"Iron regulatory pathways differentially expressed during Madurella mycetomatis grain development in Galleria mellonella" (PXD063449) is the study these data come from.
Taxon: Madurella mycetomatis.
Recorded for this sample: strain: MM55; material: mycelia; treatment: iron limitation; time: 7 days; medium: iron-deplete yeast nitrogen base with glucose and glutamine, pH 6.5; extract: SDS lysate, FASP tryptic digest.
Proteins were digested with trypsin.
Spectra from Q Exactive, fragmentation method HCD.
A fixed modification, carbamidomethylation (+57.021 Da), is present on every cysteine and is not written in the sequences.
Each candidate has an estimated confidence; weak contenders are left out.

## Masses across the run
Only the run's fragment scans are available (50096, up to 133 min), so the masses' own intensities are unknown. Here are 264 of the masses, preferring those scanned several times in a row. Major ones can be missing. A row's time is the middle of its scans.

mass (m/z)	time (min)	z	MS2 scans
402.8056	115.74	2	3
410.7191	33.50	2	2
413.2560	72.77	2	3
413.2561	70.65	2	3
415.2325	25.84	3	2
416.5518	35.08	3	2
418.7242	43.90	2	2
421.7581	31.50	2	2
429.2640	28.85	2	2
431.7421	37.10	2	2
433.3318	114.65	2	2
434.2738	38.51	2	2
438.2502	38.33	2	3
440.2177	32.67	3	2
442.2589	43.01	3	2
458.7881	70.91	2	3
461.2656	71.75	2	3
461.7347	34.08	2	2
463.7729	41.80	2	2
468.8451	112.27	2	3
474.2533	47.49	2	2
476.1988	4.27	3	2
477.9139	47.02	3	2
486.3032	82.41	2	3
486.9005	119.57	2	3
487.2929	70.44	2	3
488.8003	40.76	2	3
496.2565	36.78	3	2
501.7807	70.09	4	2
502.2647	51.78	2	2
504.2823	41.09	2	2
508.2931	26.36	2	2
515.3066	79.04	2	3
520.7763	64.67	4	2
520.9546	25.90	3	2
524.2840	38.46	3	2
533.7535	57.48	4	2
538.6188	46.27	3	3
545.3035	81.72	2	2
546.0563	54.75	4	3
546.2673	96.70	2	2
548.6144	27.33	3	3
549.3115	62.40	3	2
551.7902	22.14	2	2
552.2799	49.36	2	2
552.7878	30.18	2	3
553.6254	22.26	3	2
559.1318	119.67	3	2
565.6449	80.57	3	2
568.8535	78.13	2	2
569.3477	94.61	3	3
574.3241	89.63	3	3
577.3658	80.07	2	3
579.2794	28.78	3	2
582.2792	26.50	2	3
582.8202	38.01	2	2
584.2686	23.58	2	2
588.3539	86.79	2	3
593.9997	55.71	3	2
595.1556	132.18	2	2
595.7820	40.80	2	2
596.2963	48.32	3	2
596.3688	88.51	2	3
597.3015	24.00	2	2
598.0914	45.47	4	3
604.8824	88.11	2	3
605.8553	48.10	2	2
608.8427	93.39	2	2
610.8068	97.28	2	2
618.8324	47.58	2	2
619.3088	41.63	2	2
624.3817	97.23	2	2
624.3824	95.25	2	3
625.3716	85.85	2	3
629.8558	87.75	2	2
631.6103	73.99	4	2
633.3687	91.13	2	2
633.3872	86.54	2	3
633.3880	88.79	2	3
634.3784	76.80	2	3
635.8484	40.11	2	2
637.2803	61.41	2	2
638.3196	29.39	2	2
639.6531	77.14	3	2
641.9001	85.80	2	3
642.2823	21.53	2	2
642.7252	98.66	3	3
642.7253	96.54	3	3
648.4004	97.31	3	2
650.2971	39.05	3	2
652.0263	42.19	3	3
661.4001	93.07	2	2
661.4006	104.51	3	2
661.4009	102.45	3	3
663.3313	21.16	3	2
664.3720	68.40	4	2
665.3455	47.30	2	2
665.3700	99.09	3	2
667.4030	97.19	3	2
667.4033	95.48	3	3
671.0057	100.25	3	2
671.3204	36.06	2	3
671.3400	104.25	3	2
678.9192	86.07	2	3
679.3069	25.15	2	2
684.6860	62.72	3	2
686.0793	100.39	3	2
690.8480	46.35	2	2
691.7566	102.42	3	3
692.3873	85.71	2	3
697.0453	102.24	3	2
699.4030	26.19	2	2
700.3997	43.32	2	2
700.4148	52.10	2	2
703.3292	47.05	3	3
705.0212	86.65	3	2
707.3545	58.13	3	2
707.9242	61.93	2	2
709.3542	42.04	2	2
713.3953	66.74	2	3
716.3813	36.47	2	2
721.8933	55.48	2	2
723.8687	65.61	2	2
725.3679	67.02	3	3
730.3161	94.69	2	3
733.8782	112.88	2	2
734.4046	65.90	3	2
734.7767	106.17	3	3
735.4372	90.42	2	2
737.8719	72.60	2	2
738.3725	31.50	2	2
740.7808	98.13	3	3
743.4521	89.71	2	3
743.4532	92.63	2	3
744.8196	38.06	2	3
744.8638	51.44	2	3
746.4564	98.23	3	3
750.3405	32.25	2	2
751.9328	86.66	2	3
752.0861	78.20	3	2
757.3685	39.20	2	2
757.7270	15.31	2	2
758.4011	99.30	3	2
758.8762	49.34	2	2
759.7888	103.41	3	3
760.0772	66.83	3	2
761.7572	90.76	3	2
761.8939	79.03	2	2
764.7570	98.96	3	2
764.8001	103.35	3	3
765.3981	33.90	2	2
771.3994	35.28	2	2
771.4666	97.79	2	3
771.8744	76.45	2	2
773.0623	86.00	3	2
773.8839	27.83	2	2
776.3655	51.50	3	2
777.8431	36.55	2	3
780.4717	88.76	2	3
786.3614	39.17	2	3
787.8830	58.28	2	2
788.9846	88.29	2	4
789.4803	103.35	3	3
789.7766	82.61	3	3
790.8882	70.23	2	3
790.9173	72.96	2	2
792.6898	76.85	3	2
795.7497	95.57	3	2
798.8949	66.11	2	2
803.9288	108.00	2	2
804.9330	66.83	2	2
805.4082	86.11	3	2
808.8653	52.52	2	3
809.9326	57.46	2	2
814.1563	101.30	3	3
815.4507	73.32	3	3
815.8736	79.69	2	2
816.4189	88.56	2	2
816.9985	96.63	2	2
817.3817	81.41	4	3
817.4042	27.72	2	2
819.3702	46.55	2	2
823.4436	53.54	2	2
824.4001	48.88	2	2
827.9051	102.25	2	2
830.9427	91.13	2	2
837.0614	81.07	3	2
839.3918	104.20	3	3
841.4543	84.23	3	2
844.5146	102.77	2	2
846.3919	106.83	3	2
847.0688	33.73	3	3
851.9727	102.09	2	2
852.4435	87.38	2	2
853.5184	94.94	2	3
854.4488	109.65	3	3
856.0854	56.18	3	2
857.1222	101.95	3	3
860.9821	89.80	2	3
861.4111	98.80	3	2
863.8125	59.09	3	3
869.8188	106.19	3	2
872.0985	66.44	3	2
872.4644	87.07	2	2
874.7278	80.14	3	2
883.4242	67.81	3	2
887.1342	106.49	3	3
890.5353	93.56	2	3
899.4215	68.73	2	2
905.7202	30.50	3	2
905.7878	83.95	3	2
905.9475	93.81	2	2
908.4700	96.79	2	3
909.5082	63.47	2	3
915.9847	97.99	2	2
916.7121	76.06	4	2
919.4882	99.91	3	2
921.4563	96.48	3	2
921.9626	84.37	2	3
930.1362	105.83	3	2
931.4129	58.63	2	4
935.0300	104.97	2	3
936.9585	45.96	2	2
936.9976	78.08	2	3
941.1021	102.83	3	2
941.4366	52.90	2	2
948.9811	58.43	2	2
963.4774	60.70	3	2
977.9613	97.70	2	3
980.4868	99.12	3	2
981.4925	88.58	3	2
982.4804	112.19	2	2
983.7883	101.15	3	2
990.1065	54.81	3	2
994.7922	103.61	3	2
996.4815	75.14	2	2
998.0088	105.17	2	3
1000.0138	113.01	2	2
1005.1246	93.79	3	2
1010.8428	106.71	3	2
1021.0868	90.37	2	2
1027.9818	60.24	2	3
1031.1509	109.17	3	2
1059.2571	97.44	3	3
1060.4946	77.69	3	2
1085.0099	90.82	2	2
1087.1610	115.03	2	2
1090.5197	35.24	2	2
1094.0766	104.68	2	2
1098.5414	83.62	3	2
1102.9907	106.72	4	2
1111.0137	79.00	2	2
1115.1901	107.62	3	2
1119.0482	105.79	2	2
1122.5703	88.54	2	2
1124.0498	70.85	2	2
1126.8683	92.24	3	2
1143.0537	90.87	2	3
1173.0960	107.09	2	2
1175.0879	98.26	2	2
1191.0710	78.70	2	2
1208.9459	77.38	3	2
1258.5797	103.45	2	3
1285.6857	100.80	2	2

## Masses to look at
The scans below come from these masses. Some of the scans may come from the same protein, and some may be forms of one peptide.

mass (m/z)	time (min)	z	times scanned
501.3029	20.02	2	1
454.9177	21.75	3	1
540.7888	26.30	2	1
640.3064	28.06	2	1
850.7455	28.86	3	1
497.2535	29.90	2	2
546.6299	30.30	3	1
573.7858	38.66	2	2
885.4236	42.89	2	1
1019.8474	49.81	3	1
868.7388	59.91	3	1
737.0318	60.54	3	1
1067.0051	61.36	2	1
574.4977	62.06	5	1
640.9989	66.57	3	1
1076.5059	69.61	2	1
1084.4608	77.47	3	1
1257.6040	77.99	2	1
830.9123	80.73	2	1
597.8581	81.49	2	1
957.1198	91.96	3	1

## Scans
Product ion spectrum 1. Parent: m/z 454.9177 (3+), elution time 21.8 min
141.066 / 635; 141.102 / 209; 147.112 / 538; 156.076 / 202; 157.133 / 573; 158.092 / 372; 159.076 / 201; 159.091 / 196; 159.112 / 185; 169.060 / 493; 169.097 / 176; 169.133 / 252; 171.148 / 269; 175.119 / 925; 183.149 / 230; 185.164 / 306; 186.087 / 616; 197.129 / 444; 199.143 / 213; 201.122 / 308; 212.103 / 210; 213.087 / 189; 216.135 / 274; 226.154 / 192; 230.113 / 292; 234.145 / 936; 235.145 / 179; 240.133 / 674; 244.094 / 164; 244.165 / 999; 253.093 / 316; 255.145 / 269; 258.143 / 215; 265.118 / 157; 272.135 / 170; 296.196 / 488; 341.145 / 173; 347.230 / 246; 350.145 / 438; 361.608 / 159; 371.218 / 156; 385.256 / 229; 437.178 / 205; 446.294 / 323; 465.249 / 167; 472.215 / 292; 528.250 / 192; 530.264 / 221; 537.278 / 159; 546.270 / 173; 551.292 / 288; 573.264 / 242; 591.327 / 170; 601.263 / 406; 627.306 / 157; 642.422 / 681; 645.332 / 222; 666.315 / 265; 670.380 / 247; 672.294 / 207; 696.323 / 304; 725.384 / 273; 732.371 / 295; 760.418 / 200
ID: GLSFTPEQRISK
Estimated probability: 45%
Lower-ranked matches: other (55%)
Marked peaks:
mz,ion
147.112,y1+
216.135,y2-H2O+
234.145,y2+
240.133,b3-H2O+
258.143,b3+
347.230,y3+
732.371,b7+
760.418,y6+

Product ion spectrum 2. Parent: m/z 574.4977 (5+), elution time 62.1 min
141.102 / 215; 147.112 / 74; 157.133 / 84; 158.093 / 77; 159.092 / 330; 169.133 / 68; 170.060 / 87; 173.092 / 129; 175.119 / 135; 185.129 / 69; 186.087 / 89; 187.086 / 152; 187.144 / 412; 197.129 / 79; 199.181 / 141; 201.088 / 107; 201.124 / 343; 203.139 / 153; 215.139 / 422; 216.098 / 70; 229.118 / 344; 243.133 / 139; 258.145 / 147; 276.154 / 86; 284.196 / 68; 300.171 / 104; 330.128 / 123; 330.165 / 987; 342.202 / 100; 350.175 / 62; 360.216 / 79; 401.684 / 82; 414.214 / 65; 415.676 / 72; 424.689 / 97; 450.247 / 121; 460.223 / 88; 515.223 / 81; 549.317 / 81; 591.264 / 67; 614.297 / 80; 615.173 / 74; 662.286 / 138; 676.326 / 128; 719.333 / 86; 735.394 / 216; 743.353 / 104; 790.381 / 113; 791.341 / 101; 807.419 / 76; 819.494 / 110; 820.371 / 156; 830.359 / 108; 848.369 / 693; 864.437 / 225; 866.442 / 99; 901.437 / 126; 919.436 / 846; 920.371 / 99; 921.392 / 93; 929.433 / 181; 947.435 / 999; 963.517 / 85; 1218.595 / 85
ID: LWNAEEITALLKEHDLAKDEAAEEK isolated at M+2
Estimated probability: 90%
Lower-ranked matches: none close
Marked peaks:
mz,ion
147.112,y1+
159.092,immonium W
258.145,y2-H2O+
276.154,y2+
300.171,b2+
330.128,AEE internal
414.214,b3+
460.223,y8++
614.297,b5+
676.326,y6+
791.341,y7+
864.437,b23+++
901.437,y8-H2O+
919.436,y8+
1218.595,y11+

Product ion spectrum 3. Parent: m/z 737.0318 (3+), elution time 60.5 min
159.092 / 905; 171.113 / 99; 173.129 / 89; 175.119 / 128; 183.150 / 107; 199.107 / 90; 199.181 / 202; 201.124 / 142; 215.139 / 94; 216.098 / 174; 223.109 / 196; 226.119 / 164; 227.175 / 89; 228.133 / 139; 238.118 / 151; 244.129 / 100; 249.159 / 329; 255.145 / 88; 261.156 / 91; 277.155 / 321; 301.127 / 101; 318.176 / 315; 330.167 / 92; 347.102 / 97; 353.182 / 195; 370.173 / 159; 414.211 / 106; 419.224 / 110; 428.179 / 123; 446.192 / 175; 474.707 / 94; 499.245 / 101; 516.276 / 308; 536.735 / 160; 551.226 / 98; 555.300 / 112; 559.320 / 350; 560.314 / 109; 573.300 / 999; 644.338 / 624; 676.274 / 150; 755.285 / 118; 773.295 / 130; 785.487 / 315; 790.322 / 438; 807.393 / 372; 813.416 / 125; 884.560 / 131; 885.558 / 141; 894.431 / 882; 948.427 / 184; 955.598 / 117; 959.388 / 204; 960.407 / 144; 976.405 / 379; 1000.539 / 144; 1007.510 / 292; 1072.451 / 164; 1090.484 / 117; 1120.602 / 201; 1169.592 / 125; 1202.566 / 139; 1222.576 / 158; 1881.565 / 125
ID: SDKDETNWLLISYAGPTGNK
Estimated probability: 99%
Lower-ranked matches: none close
Marked peaks:
mz,ion
159.092,immonium W
171.113,PT-CO internal
173.129,IS-CO internal
199.107,PT internal
199.181,LL-CO internal
201.124,IS internal
216.098,TN internal
226.119,AGP internal
227.175,LL internal
244.129,y2-NH3+
261.156,y2+
301.127,NW internal
318.176,y3+
370.173,PTGN internal
414.211,NWL internal
419.224,y4+
428.179,b4-H2O+
446.192,b4+
499.245,y5-NH3+
516.276,y5+
536.735,b9-NH3++
573.300,y6+
644.338,y7+
676.274,b6+
773.295,b7-NH3+
790.322,b7+
807.393,y8+
894.431,y9+
959.388,b8-NH3+
976.405,b8+
1007.510,y10+
1072.451,b9-NH3+
1120.602,y11+
1202.566,b10+

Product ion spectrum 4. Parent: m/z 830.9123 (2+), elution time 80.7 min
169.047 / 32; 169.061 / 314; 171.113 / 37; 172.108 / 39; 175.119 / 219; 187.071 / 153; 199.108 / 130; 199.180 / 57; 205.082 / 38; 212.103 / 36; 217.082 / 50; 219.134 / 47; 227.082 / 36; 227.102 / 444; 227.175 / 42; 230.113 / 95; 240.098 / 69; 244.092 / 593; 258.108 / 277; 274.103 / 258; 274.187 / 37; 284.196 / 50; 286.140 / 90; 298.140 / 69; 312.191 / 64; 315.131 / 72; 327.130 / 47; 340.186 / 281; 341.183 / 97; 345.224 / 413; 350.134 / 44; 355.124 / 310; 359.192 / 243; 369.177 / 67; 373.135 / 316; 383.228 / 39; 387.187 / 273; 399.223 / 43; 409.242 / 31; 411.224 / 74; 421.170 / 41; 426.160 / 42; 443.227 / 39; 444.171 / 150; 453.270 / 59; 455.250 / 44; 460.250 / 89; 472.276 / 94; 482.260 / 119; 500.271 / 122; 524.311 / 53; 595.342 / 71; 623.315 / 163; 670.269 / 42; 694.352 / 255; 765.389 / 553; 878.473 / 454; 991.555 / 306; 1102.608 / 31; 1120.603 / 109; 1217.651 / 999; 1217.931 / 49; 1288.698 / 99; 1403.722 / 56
ID: [Acetyl]-SGADAPEILAAYDAVR
Estimated probability: 99%
Lower-ranked matches: none close
Marked peaks:
mz,ion
169.061,b2-H2O+
171.113,AV internal
175.119,y1+
187.071,b2+
199.108,PE-CO internal
199.180,IL-CO internal
227.102,PE internal
227.175,IL internal
230.113,a3+
240.098,b3-H2O+
244.092,GAD internal
258.108,b3+
274.187,y2+
286.140,DAV internal
298.140,APE internal
315.131,GADA internal
340.186,PEI internal
345.224,y3+
350.134,AYD internal
355.124,b4-H2O+
373.135,b4+
411.224,APEI internal
421.170,AAYD internal
426.160,b5-H2O+
443.227,y4-NH3+
444.171,b5+
453.270,PEIL internal
460.250,y4+
524.311,PEILA internal
595.342,PEILAA internal
623.315,y5+
670.269,b7+
694.352,y6+
765.389,y7+
878.473,y8+
991.555,y9+
1120.603,y10+
1217.651,y11+
1288.698,y12+
1403.722,y13+

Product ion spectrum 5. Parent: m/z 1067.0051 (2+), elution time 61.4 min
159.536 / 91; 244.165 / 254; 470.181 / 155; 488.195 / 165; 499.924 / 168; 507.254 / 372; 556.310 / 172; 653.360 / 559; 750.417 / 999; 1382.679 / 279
ID: SGLDDFNPVFDSSPPPSQPK isolated at M+2
Estimated probability: 90%
Lower-ranked matches: none close
Marked peaks:
mz,ion
244.165,y2+
470.181,b5-H2O+
488.195,b5+
507.254,PPPSQ internal
556.310,y5+
653.360,y6+
750.417,y7+
1382.679,y13+

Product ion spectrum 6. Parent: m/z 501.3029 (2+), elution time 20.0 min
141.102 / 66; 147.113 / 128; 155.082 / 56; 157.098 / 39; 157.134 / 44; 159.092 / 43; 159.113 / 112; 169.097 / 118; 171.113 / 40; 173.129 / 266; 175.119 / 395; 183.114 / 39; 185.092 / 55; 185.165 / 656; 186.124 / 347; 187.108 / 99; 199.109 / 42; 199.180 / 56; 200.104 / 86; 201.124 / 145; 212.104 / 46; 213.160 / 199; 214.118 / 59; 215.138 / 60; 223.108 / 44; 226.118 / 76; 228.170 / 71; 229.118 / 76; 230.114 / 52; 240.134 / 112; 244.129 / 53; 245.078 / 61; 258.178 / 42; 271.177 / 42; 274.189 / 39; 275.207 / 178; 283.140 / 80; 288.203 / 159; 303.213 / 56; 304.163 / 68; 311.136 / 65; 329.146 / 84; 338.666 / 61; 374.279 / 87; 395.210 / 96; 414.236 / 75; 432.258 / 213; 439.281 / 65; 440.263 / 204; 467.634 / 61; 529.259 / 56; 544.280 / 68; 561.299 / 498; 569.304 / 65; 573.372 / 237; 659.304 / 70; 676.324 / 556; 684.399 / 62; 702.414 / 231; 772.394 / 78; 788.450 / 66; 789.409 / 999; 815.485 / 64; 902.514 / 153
ID: VSIEAGAVKK
Estimated probability: 99%
Lower-ranked matches: none close
Marked peaks:
mz,ion
147.113,y1+
159.113,a2+
169.097,b2-H2O+
187.108,b2+
258.178,y2-NH3+
275.207,y2+
374.279,y3+
573.372,y6+
684.399,y7-H2O+
702.414,y7+

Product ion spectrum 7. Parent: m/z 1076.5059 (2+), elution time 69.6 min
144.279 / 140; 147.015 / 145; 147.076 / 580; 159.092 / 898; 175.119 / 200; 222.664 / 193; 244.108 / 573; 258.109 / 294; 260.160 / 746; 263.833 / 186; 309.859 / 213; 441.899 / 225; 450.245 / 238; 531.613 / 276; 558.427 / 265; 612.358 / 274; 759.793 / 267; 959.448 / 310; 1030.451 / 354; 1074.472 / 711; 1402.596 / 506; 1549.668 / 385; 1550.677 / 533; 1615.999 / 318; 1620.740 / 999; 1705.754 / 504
ID: GETEGVRTEDAQEFVGWLQ isolated at M+1
Estimated probability: 90%
Lower-ranked matches: none close
Marked peaks:
mz,ion
147.076,y1+
159.092,immonium W
244.108,GW internal
258.109,QE internal
260.160,y2+
959.448,b9+
1074.472,b10+
1402.596,b13+
1549.668,b14+
1550.677,b14+ isotope
1705.754,b16+

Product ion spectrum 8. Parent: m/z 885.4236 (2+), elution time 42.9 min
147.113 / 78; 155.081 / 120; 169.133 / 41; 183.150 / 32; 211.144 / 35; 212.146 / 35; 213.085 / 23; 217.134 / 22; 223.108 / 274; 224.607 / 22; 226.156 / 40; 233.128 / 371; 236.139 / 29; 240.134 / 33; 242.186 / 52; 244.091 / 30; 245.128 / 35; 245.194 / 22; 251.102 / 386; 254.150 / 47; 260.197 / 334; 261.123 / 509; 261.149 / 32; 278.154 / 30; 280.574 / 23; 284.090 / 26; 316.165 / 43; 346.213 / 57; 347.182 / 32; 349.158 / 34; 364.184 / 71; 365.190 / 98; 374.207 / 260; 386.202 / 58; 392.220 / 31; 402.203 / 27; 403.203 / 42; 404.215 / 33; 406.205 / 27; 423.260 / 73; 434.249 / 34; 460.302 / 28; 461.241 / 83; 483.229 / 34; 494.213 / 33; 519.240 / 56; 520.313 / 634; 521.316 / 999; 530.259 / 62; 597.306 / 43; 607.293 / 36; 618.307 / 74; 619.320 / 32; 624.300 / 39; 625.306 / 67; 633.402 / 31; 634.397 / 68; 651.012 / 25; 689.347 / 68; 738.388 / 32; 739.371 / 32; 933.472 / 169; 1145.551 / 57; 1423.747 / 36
ID: GPVAGNEPDPFAVDQEK
Estimated probability: 90%
Lower-ranked matches: none close
Marked peaks:
mz,ion
147.113,y1+
155.081,b2+
226.156,a3+
236.139,b3-H2O+
254.150,b3+
386.202,y3-H2O+
404.215,y3+
519.240,y4+
607.293,b7-H2O+
618.307,y5+
689.347,y6+
933.472,y8+
1145.551,y10+

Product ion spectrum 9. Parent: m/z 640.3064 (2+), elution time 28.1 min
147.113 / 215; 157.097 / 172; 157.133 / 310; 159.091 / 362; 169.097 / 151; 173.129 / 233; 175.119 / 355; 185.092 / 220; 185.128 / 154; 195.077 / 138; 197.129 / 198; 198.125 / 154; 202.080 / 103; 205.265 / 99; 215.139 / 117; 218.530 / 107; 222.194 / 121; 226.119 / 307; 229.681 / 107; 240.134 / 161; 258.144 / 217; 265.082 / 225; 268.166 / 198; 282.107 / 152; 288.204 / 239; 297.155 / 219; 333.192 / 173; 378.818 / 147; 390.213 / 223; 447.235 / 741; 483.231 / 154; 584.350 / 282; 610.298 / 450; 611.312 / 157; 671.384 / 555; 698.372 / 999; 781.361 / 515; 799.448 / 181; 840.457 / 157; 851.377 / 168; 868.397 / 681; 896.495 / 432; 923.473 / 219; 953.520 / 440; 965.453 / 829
ID: LSNPSGNYGGWK
Estimated probability: 99%
Lower-ranked matches: none close
Marked peaks:
mz,ion
147.113,y1+
159.091,immonium W
173.129,a2+
297.155,b3-H2O+
333.192,y2+
390.213,y3+
447.235,y4+
483.231,y9++
610.298,y5+
781.361,y7+
851.377,y8-NH3+
868.397,y8+
965.453,y9+

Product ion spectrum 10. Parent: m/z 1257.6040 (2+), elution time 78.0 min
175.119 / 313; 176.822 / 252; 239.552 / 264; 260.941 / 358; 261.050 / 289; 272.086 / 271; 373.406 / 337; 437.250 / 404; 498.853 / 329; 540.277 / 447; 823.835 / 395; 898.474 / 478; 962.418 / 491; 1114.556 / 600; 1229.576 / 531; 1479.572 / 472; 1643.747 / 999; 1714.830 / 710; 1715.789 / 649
ID: TGTGGLAELAGELDDSEVQYAYVR
Estimated probability: 90%
Lower-ranked matches: none close
Marked peaks:
mz,ion
175.119,y1+
437.250,y3+
540.277,b7-H2O+
898.474,y7+
1114.556,y9+
1229.576,y10+
1643.747,y14+
1715.789,b18+

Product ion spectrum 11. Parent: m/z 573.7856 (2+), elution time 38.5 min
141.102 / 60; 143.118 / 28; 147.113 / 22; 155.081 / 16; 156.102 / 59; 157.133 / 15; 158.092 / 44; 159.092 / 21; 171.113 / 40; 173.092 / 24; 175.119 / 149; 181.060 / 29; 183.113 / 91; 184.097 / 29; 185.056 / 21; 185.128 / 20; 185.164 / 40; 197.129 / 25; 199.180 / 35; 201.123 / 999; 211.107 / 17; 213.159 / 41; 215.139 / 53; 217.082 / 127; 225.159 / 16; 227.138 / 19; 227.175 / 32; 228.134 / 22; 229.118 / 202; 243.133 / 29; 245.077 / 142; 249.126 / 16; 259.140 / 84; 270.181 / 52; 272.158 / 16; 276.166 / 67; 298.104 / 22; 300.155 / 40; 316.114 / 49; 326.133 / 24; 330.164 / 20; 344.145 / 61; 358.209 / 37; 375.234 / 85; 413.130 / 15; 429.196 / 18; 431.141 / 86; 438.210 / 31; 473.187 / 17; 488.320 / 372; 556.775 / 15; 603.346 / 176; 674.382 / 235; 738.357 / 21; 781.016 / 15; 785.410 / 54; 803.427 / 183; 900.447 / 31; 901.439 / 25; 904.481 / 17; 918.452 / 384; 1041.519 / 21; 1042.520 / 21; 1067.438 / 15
ID: DLDEADIVTR
Estimated probability: 99%
Lower-ranked matches: none close
Marked peaks:
mz,ion
158.092,y1-NH3+
175.119,y1+
185.164,IV-CO internal
201.123,a2+
211.107,b2-H2O+
213.159,IV internal
217.082,DE-CO internal
229.118,b2+
245.077,DE internal
259.140,y2-NH3+
276.166,y2+
298.104,DEA-H2O internal
300.155,ADI internal
316.114,DEA internal
326.133,b3-H2O+
344.145,b3+
358.209,y3-NH3+
375.234,y3+
429.196,LDEA internal
431.141,DEAD internal
473.187,b4+
488.320,y4+
603.346,y5+
674.382,y6+
785.410,y7-H2O+
803.427,y7+
900.447,y8-H2O+
918.452,y8+

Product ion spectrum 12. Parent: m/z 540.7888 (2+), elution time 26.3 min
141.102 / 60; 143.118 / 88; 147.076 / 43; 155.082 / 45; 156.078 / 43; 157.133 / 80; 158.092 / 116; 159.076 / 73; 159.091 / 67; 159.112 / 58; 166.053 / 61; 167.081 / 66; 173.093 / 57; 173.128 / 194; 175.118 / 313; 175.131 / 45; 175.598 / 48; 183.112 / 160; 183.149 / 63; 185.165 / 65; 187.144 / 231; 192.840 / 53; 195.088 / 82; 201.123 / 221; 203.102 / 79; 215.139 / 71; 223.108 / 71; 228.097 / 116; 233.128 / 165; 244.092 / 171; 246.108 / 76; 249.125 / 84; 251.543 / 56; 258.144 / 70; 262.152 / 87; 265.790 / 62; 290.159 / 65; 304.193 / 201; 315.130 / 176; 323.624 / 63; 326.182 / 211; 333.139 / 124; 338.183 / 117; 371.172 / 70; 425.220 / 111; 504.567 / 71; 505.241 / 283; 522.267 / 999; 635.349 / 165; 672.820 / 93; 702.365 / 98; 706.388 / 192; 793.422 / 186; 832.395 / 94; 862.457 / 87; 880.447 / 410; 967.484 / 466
ID: LSSSSSAAKSR
Estimated probability: 80%
Lower-ranked matches: other (20%)
Marked peaks:
mz,ion
158.092,y1-NH3+
173.128,a2+
175.118,y1+
183.112,b2-H2O+
201.123,b2+
228.097,SSA-H2O internal
246.108,SSA internal
262.152,y2+
333.139,SSSA internal
706.388,y7+
793.422,y8+
880.447,y9+
967.484,y10+

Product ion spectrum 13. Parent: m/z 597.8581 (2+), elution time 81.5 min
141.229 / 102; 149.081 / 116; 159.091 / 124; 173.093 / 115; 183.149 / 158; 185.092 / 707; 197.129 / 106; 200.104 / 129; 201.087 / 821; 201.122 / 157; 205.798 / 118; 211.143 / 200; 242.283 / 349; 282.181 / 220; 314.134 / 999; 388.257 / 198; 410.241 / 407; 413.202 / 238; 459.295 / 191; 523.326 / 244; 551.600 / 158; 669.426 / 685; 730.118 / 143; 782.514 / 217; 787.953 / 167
ID: [Acetyl]-AAEVLPLAQLK
Estimated probability: 99%
Lower-ranked matches: none close
Marked peaks:
mz,ion
173.093,AE-CO internal
183.149,LP-CO internal
185.092,b2+
200.104,AQ internal
201.087,AE internal
211.143,LP internal
282.181,PLA internal
314.134,b3+
388.257,y3+
410.241,PLAQ internal
413.202,b4+
459.295,y4+
523.326,PLAQL internal
669.426,y6+
782.514,y7+

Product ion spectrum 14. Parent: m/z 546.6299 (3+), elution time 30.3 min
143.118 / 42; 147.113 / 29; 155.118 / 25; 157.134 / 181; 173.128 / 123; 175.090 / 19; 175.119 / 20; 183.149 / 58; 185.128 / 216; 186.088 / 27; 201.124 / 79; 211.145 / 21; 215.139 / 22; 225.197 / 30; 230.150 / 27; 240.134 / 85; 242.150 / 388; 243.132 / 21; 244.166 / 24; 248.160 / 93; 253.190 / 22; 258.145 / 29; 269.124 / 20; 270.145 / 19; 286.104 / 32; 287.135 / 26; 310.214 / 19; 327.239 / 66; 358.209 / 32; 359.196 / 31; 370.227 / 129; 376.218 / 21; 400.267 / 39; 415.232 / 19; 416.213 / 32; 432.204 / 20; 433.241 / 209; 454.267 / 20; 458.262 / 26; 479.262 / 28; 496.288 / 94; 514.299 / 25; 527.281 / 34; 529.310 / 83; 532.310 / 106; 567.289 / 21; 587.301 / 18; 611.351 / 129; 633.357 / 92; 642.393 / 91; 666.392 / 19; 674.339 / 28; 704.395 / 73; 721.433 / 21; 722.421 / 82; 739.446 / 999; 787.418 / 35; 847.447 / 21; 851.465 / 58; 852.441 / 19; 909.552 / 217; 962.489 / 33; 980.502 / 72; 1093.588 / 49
ID: LSSEKIEFATVGQTK
Estimated probability: 99%
Lower-ranked matches: none close
Marked peaks:
mz,ion
147.113,y1+
173.128,a2+
201.124,b2+
230.150,y2-H2O+
248.160,y2+
258.145,y5-NH3++
269.124,GQT-H2O internal
270.145,b3-H2O+
287.135,GQT internal
358.209,y3-H2O+
359.196,y3-NH3+
376.218,y3+
415.232,y4-H2O+
416.213,y4-NH3+
433.241,y4+
458.262,SEKI internal
514.299,y5-H2O+
527.281,b5-H2O+
532.310,y5+
611.351,y11++
633.357,y6+
704.395,y7+
787.418,b7+
851.465,y8+
962.489,y9-H2O+
980.502,y9+
1093.588,y10+
Probably co-isolated: ALGLPIERPK, charge 2, m/z 547.34; its peaks: b2+ 185.128, b3+ 242.150, y2+ 244.166, y3+ 400.267, y4+ 529.310, y5+ 642.393, y6+ 739.446, y8+ 909.552

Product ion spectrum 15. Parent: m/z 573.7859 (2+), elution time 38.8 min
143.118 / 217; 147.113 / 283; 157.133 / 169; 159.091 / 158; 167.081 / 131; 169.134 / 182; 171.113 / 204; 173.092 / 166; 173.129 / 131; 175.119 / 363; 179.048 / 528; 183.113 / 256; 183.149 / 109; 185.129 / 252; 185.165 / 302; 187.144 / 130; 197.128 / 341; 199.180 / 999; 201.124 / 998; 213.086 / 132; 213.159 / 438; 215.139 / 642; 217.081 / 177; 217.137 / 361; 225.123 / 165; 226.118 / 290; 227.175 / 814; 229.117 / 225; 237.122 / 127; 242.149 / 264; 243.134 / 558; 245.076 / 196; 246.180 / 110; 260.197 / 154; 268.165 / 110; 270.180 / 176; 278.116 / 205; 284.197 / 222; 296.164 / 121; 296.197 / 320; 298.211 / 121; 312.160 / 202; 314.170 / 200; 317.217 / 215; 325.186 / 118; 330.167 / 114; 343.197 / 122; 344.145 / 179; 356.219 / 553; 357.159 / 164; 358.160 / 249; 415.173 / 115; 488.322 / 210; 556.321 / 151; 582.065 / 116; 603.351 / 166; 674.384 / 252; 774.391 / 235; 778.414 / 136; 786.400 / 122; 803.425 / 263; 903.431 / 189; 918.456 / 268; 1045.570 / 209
Same precursor as scan 11 and at about the same time. Shared peaks include that scan's b2+, b3+, y1+, y4+, y5+, y6+, y7+ and y8+.
ID: DLDEADIVTR
Estimated probability: 99%
Lower-ranked matches: none close
Marked peaks:
mz,ion
175.119,y1+
201.124,a2+
229.117,b2+
344.145,b3+
488.322,y4+
603.351,y5+
674.384,y6+
786.400,y7-NH3+
803.425,y7+
918.456,y8+

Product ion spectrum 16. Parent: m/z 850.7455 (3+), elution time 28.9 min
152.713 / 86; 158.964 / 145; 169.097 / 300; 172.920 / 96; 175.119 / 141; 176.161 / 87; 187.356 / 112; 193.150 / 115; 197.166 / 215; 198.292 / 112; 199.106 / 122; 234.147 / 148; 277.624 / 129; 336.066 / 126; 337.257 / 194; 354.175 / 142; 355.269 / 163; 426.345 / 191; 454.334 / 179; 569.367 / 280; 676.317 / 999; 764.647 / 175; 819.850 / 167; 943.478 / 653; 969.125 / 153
ID: SGSANSATETKPAANAFPAVPEESSK isolated at M+2
Estimated probability: 60%
Lower-ranked matches: other (40%)
Marked peaks:
mz,ion
234.147,y2+
354.175,PAAN internal
676.317,y6+
943.478,y9+

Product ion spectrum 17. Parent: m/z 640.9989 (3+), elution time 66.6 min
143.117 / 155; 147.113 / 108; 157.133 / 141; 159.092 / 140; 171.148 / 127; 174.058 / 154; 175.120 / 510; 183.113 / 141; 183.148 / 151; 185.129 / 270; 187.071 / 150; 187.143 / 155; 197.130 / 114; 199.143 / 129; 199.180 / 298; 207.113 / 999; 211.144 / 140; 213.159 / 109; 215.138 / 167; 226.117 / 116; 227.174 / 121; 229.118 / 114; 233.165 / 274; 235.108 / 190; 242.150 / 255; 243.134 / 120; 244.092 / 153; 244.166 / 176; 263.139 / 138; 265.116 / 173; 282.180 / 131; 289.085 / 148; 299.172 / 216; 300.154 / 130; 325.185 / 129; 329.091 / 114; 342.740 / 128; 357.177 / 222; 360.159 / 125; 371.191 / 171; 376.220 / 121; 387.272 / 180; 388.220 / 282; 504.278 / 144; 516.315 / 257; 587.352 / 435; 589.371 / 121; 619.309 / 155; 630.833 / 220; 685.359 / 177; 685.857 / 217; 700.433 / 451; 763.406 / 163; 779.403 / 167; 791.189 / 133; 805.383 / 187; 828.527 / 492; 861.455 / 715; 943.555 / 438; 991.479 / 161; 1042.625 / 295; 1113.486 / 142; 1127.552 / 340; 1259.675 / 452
ID: AYEGLQGCVDKLAEVLR
Estimated probability: 99%
Lower-ranked matches: none close
Marked peaks:
mz,ion
175.120,y1+
207.113,a2+
235.108,b2+
299.172,GLQ internal
300.154,EGL internal
387.272,y3+
516.315,y4+
587.352,y5+
685.359,y12-H2O++
685.857,y12-NH3++
700.433,y6+
828.527,y7+
943.555,y8+
1042.625,y9+
1259.675,y11+

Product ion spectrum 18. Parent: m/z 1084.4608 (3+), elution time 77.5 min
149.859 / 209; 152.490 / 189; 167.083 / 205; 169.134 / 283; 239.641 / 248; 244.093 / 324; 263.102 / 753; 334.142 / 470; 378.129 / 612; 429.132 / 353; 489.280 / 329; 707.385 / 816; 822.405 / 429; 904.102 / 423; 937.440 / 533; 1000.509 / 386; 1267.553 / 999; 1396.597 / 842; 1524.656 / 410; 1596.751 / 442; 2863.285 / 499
ID: GAFDDLDDDFEGLEDAKEGSADDDFANISR isolated at M+2
Estimated probability: 60%
Lower-ranked matches: other (40%)
Marked peaks:
mz,ion
263.102,FD internal
334.142,AFD internal
378.129,FDD internal
489.280,y4+
707.385,y6+
822.405,y7+
937.440,y8+
1267.553,y12+
1396.597,y13+

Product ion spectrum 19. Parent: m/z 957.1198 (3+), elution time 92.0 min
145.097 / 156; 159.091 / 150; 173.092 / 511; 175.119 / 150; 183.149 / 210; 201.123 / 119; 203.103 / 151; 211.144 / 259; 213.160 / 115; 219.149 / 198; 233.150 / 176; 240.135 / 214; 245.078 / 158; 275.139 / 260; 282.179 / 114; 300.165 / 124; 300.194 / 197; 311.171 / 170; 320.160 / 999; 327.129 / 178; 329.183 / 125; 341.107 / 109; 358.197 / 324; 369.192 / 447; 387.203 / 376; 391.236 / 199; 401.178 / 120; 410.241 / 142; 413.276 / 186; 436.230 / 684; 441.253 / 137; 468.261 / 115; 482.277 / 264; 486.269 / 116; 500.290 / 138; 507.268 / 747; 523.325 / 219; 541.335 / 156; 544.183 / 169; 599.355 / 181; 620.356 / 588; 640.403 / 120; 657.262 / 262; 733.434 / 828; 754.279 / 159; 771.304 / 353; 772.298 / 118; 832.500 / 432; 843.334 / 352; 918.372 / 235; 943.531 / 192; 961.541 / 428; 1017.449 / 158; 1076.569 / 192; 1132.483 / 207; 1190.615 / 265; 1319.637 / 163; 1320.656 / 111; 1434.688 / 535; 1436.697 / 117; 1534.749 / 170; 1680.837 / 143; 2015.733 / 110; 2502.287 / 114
ID: TAFVPNDGCLNFVDENDEVLLAGFGR
Estimated probability: 99%
Lower-ranked matches: none close
Marked peaks:
mz,ion
145.097,a2+
173.092,b2+
175.119,y1+
213.160,VL internal
245.078,DE internal
311.171,VPN internal
320.160,b3+
327.129,PND internal
436.230,y4+
507.268,y5+
544.183,PNDGC internal
620.356,y6+
657.262,PNDGCL internal
733.434,y7+
832.500,y8+
943.531,y9-H2O+
961.541,y9+
1076.569,y10+
1190.615,y11+
1434.688,y13+
1680.837,y15+

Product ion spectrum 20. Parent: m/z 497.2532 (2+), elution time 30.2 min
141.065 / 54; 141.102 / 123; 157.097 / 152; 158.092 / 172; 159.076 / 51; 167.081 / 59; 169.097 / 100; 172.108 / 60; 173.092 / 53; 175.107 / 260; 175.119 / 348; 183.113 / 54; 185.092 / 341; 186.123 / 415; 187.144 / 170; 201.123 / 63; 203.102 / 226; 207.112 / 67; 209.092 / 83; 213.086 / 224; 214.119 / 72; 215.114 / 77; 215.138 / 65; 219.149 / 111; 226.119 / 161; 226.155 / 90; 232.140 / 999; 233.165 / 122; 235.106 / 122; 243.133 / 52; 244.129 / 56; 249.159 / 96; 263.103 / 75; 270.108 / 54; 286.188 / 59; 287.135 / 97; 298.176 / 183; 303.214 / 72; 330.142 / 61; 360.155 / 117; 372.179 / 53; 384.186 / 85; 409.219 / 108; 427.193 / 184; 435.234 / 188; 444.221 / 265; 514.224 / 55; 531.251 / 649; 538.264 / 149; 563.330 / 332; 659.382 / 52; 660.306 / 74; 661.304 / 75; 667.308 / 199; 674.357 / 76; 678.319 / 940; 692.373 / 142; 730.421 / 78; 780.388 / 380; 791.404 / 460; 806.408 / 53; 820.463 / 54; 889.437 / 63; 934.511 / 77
ID: TTIFSPDGR
Estimated probability: 99%
Lower-ranked matches: none close
Marked peaks:
mz,ion
158.092,y1-NH3+
175.107,a2+
175.119,y1+
185.092,b2-H2O+
187.144,TI-CO internal
203.102,b2+
207.112,FS-CO internal
213.086,PD internal
215.114,y2-NH3+
215.138,TI internal
232.140,y2+
235.106,FS internal
270.108,PDG internal
298.176,b3-H2O+
330.142,y3-NH3+
427.193,y4-NH3+
444.221,y4+
514.224,y5-NH3+
531.251,y5+
660.306,y6-H2O+
678.319,y6+
791.404,y7+

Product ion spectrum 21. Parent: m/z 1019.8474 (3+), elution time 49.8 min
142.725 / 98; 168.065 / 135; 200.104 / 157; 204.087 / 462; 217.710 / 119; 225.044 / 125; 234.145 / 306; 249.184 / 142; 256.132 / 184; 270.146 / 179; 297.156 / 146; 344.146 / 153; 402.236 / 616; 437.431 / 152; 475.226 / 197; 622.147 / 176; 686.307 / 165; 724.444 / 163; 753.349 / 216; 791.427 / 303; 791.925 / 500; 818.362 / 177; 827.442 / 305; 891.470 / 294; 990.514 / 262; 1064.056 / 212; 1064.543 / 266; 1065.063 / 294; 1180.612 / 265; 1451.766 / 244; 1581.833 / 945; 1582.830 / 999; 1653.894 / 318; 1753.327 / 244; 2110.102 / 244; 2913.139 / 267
ID: LSSSNVDDIFGAAGAAPVNTASRPATANPASK
Estimated probability: 60%
Lower-ranked matches: other (40%)
Marked peaks:
mz,ion
200.104,GAA internal
234.145,y2+
256.132,PAS internal
270.146,b3-H2O+
297.156,GAAP internal
344.146,DDI internal
402.236,y4+
686.307,b7-NH3+
791.427,y16++
791.925,y16++ isotope
818.362,b8+
990.514,y22++
1064.056,y23++
1581.833,y16+
1582.830,y16+ isotope
2110.102,y23-NH3+

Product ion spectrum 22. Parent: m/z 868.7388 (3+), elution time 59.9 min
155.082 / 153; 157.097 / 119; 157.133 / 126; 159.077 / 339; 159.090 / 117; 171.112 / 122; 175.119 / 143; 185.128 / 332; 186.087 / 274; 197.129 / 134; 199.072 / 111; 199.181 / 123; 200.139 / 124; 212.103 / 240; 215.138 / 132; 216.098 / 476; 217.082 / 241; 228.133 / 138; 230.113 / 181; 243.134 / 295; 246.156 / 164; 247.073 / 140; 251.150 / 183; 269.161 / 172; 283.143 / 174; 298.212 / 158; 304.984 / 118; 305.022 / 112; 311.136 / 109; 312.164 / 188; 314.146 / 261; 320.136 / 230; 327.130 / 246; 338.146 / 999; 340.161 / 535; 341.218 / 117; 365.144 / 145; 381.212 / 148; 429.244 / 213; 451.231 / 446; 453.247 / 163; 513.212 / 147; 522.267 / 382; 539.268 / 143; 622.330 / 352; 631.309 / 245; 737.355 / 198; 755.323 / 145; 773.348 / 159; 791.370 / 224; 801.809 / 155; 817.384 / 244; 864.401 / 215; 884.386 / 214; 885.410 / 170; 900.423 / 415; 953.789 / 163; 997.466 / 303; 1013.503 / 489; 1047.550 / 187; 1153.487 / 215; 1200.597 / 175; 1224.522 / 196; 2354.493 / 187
ID: none found

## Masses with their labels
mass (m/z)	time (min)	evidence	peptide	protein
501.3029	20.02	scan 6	VSIEAGAVKK	Coactosin (A0A175W9Q2)
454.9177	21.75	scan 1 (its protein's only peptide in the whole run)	GLSFTPEQRISK (only a guess)	NADP-dependent malic enzyme (A0A175W2V1), if the peptide is right (rests on one peptide)
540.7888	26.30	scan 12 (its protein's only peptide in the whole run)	LSSSSSAAKSR (uncertain)	Transcriptional regulator CRZ2 (A0A175W734), if the peptide is right (rests on one peptide)
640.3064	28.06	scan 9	LSNPSGNYGGWK	Proteasome subunit alpha type (A0A175WHI3)
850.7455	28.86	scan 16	SGSANSATETKPAANAFPAVPEESSK isolated at M+2 (uncertain)	EH domain-containing and endocytosis protein 1 (A0A175W8G0), if the peptide is right
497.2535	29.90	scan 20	TTIFSPDGR	Proteasome subunit alpha type (A0A175WHI3)
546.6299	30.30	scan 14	LSSEKIEFATVGQTK	Proteasome subunit alpha type (A0A175WHI3)
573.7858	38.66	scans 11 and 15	DLDEADIVTR	Coactosin (A0A175W9Q2)
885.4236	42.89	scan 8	GPVAGNEPDPFAVDQEK	EH domain-containing and endocytosis protein 1 (A0A175W8G0)
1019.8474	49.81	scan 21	LSSSNVDDIFGAAGAAPVNTASRPATANPASK (uncertain)	EH domain-containing and endocytosis protein 1 (A0A175W8G0), if the peptide is right
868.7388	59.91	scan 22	unassigned	-
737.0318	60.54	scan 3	SDKDETNWLLISYAGPTGNK	Coactosin (A0A175W9Q2)
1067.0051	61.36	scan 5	SGLDDFNPVFDSSPPPSQPK isolated at M+2	EH domain-containing and endocytosis protein 1 (A0A175W8G0)
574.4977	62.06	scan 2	LWNAEEITALLKEHDLAKDEAAEEK isolated at M+2	Proteasome subunit alpha type (A0A175WHI3)
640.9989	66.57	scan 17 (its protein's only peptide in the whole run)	AYEGLQGCVDKLAEVLR	Phosphomevalonate kinase (A0A175VRM1) (rests on one peptide)
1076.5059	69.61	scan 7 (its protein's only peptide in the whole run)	GETEGVRTEDAQEFVGWLQ isolated at M+1	Phosphomevalonate kinase (A0A175VRM1) (rests on one peptide)
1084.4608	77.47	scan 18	GAFDDLDDDFEGLEDAKEGSADDDFANISR isolated at M+2 (uncertain)	EH domain-containing and endocytosis protein 1 (A0A175W8G0), if the peptide is right
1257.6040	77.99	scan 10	TGTGGLAELAGELDDSEVQYAYVR	Coactosin (A0A175W9Q2)
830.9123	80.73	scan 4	[Acetyl]-SGADAPEILAAYDAVR	Coactosin (A0A175W9Q2)
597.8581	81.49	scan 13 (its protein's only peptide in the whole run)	[Acetyl]-AAEVLPLAQLK	U3 small nucleolar RNA-associated protein 15 C-terminal domain-containing protein (A0A175W0U1) (rests on one peptide)
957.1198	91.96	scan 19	TAFVPNDGCLNFVDENDEVLLAGFGR	40S ribosomal protein S23 (A0A175WAA9)

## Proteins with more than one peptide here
- Scans 2, 9, 14 and 20: 4 peptides of Proteasome subunit alpha type (MMYC01_200475, A0A175WHI3). These scans cover residues 9-17, 149-160, 205-219 and 227-251 of its 251 residues.
- Scans 3, 4, 6, 10, 11 and 15: 5 peptides of Coactosin (MMYC01_203340, A0A175W9Q2). These scans cover residues 2-37, 43-66, 98-107 and 123-132 of its 146 residues.
- Scans 5 and 8: 2 peptides of EH domain-containing and endocytosis protein 1 (MMYC01_202296, A0A175W8G0). These scans cover residues 897-913 and 1098-1117 of its 1288 residues. Scans 16, 18 and 21 may belong here too.
- Scans 7 and 17: 2 peptides of Phosphomevalonate kinase (MMYC01_210387, A0A175VRM1). These scans cover residues 326-342 and 439-457 of its 457 residues.